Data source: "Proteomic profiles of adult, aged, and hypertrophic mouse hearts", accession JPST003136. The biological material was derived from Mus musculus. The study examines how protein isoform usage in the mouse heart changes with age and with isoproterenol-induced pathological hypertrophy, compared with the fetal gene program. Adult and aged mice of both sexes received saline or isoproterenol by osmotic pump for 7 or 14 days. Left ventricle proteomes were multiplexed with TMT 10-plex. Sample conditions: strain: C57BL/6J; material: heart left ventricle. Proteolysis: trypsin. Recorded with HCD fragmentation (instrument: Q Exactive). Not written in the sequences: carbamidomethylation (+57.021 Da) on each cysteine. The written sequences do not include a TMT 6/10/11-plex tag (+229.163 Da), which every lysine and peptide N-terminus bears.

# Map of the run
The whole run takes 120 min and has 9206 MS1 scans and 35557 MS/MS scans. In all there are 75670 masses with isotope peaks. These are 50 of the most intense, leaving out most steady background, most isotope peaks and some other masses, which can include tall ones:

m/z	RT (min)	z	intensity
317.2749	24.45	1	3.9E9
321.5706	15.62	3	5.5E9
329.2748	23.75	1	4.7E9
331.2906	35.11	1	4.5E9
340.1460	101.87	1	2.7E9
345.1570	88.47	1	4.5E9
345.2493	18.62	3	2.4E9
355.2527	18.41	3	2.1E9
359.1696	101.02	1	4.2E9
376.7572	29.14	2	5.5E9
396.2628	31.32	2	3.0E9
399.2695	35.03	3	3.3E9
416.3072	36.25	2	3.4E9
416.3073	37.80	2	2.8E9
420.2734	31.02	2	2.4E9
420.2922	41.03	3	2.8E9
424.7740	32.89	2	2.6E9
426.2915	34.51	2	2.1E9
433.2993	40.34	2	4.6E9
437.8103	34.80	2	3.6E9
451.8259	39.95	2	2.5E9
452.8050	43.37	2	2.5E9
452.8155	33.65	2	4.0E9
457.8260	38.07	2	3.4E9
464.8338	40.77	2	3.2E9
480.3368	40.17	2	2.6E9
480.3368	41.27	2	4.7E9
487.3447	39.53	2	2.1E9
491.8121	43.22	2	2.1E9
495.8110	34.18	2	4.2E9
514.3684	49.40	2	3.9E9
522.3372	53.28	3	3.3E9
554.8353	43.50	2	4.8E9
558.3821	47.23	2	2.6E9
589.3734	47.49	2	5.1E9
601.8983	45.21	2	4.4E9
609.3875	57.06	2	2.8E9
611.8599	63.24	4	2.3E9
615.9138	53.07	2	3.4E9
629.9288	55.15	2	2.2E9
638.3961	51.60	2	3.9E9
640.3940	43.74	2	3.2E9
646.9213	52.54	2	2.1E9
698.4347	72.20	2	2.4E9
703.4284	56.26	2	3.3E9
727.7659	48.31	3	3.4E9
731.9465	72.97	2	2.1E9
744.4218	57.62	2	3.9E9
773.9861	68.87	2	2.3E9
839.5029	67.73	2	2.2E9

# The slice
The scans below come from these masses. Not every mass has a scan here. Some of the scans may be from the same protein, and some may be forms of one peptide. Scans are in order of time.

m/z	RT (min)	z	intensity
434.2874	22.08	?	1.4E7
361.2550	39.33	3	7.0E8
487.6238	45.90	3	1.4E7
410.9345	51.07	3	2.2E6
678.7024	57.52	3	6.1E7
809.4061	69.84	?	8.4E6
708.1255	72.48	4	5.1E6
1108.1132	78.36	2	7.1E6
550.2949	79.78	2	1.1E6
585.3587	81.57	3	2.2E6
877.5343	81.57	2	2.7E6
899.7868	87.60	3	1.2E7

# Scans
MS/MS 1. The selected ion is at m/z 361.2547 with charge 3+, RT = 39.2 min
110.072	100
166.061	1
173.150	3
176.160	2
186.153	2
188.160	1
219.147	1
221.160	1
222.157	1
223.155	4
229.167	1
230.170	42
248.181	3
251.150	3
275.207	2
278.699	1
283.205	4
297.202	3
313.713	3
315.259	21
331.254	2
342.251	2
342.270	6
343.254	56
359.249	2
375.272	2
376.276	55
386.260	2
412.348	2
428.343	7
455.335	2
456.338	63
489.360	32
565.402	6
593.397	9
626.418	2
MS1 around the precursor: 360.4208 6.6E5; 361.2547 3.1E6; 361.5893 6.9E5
Fragment ions: no ion series assigned
Candidates: no reliable match

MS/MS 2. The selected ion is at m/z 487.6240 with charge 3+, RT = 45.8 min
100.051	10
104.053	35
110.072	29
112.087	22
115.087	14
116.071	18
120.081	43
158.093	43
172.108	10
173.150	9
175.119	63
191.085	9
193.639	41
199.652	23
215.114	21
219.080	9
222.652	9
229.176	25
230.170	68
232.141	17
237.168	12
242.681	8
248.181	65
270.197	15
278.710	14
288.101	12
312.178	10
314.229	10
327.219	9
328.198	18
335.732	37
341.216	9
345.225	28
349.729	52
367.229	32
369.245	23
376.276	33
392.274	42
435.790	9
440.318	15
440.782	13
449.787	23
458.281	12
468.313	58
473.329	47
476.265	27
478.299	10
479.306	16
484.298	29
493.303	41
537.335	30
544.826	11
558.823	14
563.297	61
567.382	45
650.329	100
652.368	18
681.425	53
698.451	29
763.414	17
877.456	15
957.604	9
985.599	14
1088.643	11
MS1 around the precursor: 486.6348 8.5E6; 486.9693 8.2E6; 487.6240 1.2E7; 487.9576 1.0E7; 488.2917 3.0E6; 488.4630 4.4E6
Fragment ions: y1 +R (175.119), y2 +G (232.141), y3 +L (345.225), y4 +M (476.265), y5 +S (563.297), y6 +S (650.329), y7 +I (763.414), y8 +N (877.456), b1++ +R (193.639), b4 +VVN (698.451), b4++ (349.729), b6++ +IS (449.787), b7 +S (985.599), b7++ (493.303), b8++ +M (558.823), y1-NH3 (158.093), y2-NH3 (215.114), y3-NH3 (328.198), b2-NH3 (468.313), b3-NH3 (567.382), b4-NH3 (681.425), b4-NH3++ (341.216), b6-H2O++ (440.782), b7-H2O++ (484.298), a7 (957.604), int SM-CO (191.085), int SM (219.080), imm M (104.053), imm R-NH3 (112.087), cleaved tag (230.170)
Candidates:
1) RVVNISSMLGR | 99%
From: D-beta-hydroxybutyrate dehydrogenase, mitochondrial (Bdh1, Q80XN0)

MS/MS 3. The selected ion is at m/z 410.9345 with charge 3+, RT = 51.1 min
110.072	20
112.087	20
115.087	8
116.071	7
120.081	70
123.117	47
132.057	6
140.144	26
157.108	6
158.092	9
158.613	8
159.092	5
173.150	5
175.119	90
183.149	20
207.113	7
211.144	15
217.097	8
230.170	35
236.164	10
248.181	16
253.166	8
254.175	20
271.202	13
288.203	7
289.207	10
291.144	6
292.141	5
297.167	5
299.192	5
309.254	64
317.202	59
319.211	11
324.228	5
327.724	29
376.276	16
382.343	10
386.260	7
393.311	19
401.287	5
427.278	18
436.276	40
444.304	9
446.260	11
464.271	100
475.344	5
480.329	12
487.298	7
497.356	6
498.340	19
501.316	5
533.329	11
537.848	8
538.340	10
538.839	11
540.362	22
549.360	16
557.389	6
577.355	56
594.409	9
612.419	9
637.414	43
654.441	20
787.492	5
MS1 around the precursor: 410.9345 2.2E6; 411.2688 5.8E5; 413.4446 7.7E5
Fragment ions: y1 +R (175.119), y3 +LR (444.304), y4 +L (557.389), y5 +P (654.441), y5++ (327.724), b1 +S (317.202), b2 +F (464.271), b3 +L (577.355), b5 +PL (787.492), y1-H2O (157.108), y1-NH3 (158.092), y3-NH3 (427.278), y4-NH3 (540.362), y5-NH3 (637.414), y5-NH3++ (319.211), b2-H2O (446.260), a1 (289.207), a2 (436.276), a3 (549.360), int LP-CO (183.149), int LP (211.144), int LPL (324.228), int PLLR (480.329), imm R-NH3 (112.087), imm F (120.081), cleaved tag (230.170)
Candidates:
1) SFLPLLRR | 99%
From: D-beta-hydroxybutyrate dehydrogenase, mitochondrial (Bdh1, Q80XN0)

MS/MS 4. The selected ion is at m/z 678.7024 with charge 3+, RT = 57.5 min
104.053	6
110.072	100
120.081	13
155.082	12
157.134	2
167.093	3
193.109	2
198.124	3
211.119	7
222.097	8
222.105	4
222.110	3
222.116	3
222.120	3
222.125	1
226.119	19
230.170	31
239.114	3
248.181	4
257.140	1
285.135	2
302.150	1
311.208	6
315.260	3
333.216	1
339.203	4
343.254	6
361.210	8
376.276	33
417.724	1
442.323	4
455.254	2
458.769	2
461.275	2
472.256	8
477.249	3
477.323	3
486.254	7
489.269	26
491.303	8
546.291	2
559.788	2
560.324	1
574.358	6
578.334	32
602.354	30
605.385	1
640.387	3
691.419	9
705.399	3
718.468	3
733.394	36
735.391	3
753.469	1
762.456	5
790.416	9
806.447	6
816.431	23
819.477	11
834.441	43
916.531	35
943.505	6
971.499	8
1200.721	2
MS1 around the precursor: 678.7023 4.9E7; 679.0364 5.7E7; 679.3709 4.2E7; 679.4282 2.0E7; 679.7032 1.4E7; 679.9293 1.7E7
Fragment ions: y1 +K (376.276), y2 +D (491.303), y3 +S (578.334), y4 +I (691.419), y5 +A (762.456), y6 +G (819.477), y7 +P (916.531), y7++ (458.769), b1 +M (361.210), b2 +Q (489.269), b3 +I (602.354), b4 +M (733.394), b5 +T (834.441), b6 +H (971.499), b6++ (486.254), b7++ +F (559.788), y3-H2O (560.324), b5-H2O (816.431), b6-H2O++ (477.249), a1 (333.216), a2 (461.275), a3 (574.358), a4 (705.399), a5 (806.447), a6 (943.505), int PG (155.082), int TH-CO (211.119), int PGA (226.119), int TH (239.114), int HF-CO (257.140), int HF (285.135), int FPG (302.150), int PGAI (339.203), imm M (104.053), imm H (110.072), imm F (120.081), cleaved tag (230.170)
Candidates:
1) MQIMTHFPGAISDK | 99%
From: D-beta-hydroxybutyrate dehydrogenase, mitochondrial (Bdh1, Q80XN0)
Probably mixed in: IVYLYTK, charge 2, m/z 679.43; its peaks: b2 (442.323), y2 (477.323), b3 (605.385), y3 (640.387), b4 (718.468), y4 (753.469)

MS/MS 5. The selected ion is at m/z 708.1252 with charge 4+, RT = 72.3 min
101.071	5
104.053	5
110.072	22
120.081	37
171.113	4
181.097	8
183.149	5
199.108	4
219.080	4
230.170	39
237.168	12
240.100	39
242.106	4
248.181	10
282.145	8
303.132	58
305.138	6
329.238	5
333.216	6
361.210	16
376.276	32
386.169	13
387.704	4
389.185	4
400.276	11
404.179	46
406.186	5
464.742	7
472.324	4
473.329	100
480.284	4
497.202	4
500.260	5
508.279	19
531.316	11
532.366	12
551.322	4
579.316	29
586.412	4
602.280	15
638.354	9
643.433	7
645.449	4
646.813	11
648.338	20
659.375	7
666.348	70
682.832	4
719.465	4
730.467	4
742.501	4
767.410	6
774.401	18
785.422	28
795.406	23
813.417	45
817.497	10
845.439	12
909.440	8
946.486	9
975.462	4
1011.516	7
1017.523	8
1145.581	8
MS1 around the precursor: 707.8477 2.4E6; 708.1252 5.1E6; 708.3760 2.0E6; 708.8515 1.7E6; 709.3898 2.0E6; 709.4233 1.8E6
Fragment ions: y1 +K (376.276), y3 +GV (532.366), y4 +L (645.449), y5 +P (742.501), b13++ (909.440), imm M (104.053), imm H (110.072), imm F (120.081), cleaved tag (230.170)
Candidates:
1) FGIEAFSDCLRYEMHPLGVK with an M+2 precursor | 55%
2) MPRCPAGAM[+15.9949]DEGPVDLRTRPK with an M+1 precursor | 15%
From: D-beta-hydroxybutyrate dehydrogenase, mitochondrial (Bdh1, Q80XN0), if the peptide is right

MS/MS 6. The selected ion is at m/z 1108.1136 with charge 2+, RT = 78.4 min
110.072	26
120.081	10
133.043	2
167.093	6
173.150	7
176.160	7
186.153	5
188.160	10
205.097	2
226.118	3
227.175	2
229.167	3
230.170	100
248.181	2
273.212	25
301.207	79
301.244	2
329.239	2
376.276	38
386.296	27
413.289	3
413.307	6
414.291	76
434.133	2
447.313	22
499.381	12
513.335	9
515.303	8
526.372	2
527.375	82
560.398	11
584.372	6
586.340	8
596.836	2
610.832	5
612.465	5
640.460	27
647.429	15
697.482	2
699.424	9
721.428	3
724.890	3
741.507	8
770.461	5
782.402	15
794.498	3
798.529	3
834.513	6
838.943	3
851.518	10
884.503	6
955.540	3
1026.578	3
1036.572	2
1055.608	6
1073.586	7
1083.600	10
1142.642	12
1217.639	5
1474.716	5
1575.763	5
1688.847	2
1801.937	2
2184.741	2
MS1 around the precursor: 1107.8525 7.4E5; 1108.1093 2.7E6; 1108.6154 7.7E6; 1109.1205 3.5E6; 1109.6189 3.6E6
Fragment ions: y1 +K (376.276), y2 +A (447.313), y3 +L (560.398), y4 +S (647.429), y5 +F (794.498), y6 +G (851.518), y8 +GF (1055.608), y9 +S (1142.642), y12 +GCD (1474.716), y13 +T (1575.763), y14 +I (1688.847), y15 +L (1801.937), b1 +A (301.207), b2 +I (414.291), b3 +L (527.375), b4 +I (640.460), b5 +T (741.507), b6 +G (798.529), b8 +CD (1073.586), b10 +SG (1217.639), a1 (273.212), a2 (386.296), a3 (499.381), a4 (612.465), int GF (205.097), int IL (227.175), int TGCD (434.133), imm F (120.081), imm C(cam) (133.043), cleaved tag (230.170)
Candidates:
1) AILITGCDSGFGFSLAK | 99%
From: D-beta-hydroxybutyrate dehydrogenase, mitochondrial (Bdh1, Q80XN0)

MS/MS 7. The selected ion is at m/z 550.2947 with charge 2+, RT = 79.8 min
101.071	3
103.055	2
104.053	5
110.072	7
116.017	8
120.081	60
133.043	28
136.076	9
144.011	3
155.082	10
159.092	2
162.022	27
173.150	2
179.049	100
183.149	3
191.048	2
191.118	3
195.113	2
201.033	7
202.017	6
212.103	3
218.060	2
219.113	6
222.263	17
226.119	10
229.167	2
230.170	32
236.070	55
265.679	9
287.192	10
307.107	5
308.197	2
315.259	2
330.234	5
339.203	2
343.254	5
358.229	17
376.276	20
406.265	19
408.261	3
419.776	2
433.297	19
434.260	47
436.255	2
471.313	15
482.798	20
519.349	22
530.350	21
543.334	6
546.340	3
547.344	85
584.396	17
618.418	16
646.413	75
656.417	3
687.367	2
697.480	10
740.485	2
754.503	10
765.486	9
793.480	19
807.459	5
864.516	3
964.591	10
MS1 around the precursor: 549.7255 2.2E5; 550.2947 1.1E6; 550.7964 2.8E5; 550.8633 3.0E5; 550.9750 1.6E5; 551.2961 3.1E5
Fragment ions: y1 +C (179.049), y2 +G (236.070), y3 +A (307.107), b1 +G (287.192), b2 +F (434.260), b3 +L (547.344), b4 +V (646.413), b5 +F (793.480), b6 +A (864.516), y2-H2O (218.060), a2 (406.265), a3 (519.349), a4 (618.418), a5 (765.486), int FA-CO (191.118), int FA (219.113), imm F (120.081), imm C(cam) (133.043), cleaved tag (230.170)
Candidates:
1) GFLVFAGC | 99%
From: D-beta-hydroxybutyrate dehydrogenase, mitochondrial (Bdh1, Q80XN0)

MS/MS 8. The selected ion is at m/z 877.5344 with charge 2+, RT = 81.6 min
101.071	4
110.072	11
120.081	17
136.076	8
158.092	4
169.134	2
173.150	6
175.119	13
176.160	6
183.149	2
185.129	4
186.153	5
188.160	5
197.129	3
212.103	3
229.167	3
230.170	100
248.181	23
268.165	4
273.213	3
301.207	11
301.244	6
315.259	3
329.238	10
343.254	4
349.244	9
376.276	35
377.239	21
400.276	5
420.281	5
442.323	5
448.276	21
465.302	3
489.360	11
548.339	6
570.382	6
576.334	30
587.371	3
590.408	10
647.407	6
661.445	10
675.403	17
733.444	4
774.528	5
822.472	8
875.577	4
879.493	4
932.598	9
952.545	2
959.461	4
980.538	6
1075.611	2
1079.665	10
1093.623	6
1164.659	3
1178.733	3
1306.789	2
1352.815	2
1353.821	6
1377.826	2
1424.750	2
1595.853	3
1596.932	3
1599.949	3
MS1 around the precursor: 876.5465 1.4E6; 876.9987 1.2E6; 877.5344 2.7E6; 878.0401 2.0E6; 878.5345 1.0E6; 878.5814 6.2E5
Fragment ions: y1 +K (376.276), y2 +L (489.360), y3 +T (590.408), y4 +A (661.445), y5 +L (774.528), y6 +T (875.577), y7 +G (932.598), y8 +F (1079.665), y9 +V (1178.733), y10 +Q (1306.789), y11 +A (1377.826), b1 +F (377.239), b2 +A (448.276), b3 +Q (576.334), b4 +V (675.403), b5 +F (822.472), b6 +G (879.493), b7 +T (980.538), b8 +L (1093.623), b9 +A (1164.659), b8-H2O (1075.611), a1 (349.244), a2 (420.281), a3 (548.339), a4 (647.407), a7 (952.545), int LA (185.129), imm Q (101.071), imm F (120.081), cleaved tag (230.170)
Candidates:
1) FAQVFGTLATLK | 99%
From: Transmembrane protein 186 (Tmem186, Q9CR76)

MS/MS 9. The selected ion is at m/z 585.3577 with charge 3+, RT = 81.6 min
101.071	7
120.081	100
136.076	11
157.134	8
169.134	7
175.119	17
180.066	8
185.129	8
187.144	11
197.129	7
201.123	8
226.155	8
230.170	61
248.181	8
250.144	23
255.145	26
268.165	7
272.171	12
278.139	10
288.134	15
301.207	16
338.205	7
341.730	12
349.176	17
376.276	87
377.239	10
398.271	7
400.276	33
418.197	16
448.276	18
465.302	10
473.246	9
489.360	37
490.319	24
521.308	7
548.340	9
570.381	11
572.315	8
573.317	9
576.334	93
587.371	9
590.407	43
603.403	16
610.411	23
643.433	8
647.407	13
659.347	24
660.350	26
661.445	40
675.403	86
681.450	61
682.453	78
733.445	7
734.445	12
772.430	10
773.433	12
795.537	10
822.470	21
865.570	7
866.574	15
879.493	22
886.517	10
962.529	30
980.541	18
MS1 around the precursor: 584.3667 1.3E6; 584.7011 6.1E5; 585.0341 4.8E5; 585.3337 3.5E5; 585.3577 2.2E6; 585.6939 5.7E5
Same neutral mass as scan 8, in a different charge state and at about the same time. The peaks in common include that scan's b4, b5, b6, b7, y1, y2, y3 and y4.
Fragment ions: y1 +K (376.276), y2 +L (489.360), y3 +T (590.407), y4 +A (661.445), b1 +F (377.239), b2 +A (448.276), b3 +Q (576.334), b4 +V (675.403), b5 +F (822.470), b6 +G (879.493), b7 +T (980.541), y4-H2O (643.433), b7-H2O (962.529), a3 (548.340), a4 (647.407), int LA-CO (157.134), int LA (185.129), imm Q (101.071), imm F (120.081), cleaved tag (230.170)
Candidates:
1) FAQVFGTLATLK | 99%
From: Transmembrane protein 186 (Tmem186, Q9CR76)

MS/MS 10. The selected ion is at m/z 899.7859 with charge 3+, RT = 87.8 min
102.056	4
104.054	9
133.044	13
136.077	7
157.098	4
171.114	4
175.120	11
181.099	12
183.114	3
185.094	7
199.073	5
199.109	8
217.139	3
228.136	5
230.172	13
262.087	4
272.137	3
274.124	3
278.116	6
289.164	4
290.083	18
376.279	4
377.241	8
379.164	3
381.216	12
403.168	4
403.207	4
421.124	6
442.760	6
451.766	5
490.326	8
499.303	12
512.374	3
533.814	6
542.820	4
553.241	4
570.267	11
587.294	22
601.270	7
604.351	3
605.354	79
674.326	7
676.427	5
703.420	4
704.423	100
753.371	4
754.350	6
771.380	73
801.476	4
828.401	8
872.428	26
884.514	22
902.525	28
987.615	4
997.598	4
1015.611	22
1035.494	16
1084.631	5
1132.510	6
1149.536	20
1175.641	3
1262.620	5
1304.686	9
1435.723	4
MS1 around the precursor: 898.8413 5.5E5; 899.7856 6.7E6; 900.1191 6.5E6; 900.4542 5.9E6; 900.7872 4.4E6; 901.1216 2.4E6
Fragment ions: y1 +R (175.120), y2 +N (289.164), y3 +N (403.207), y5 +PS (587.294), y6 +S (674.326), y7 +P (771.380), y8 +T (872.428), y9 +Y (1035.494), y10 +N (1149.536), y11 +L (1262.620), b1 +F (377.241), b2 +I (490.326), b3 +D (605.354), b4 +V (704.423), b5 +P (801.476), b6 +T (902.525), b7 +L (1015.611), b8 +C (1175.641), b9 +E (1304.686), b10 +M (1435.723), y2-NH3 (272.137), y5-NH3 (570.267), y7-H2O (753.371), y7-NH3 (754.350), y10-NH3 (1132.510), b6-H2O (884.514), b7-H2O (997.598), a4 (676.427), a7 (987.615), int PS-CO (157.098), int PT-CO (171.114), int PT-H2O (181.099), int PS (185.094), int PT (199.109), int LN (228.136), int CE-CO (262.087), int LC (274.124), int NY (278.116), int CE (290.083), int NYT (379.164), int LCE (403.168), int CEM (421.124), int PTLCE (601.270), imm E (102.056), imm M (104.054), imm C(cam) (133.044), imm Y (136.077), cleaved tag (230.172)
Candidates:
1) FIDVPTLCEMLNYTPSPSNNR | 90%
From: Mannose-6-phosphate isomerase (Mpi, Q924M7)

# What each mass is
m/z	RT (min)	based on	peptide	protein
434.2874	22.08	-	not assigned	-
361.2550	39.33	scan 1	not assigned	-
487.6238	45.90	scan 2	RVVNISSMLGR	Bdh1
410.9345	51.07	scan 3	SFLPLLRR	Bdh1
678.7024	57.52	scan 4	MQIMTHFPGAISDK	Bdh1
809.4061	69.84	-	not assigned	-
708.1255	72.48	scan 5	FGIEAFSDCLRYEMHPLGVK with an M+2 precursor (uncertain)	Bdh1, if the peptide is right
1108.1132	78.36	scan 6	AILITGCDSGFGFSLAK	Bdh1
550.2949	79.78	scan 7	GFLVFAGC	Bdh1
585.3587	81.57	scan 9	FAQVFGTLATLK	Tmem186
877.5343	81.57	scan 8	FAQVFGTLATLK	Tmem186
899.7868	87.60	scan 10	FIDVPTLCEMLNYTPSPSNNR	Mpi

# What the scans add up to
- Scans 2, 3, 4, 6 and 7: 5 peptides of D-beta-hydroxybutyrate dehydrogenase, mitochondrial (Bdh1, Q80XN0). These scans cover residues 57-73, 79-86, 178-185, 189-199 and 326-339 of its 343 residues. Scan 5 may belong here too.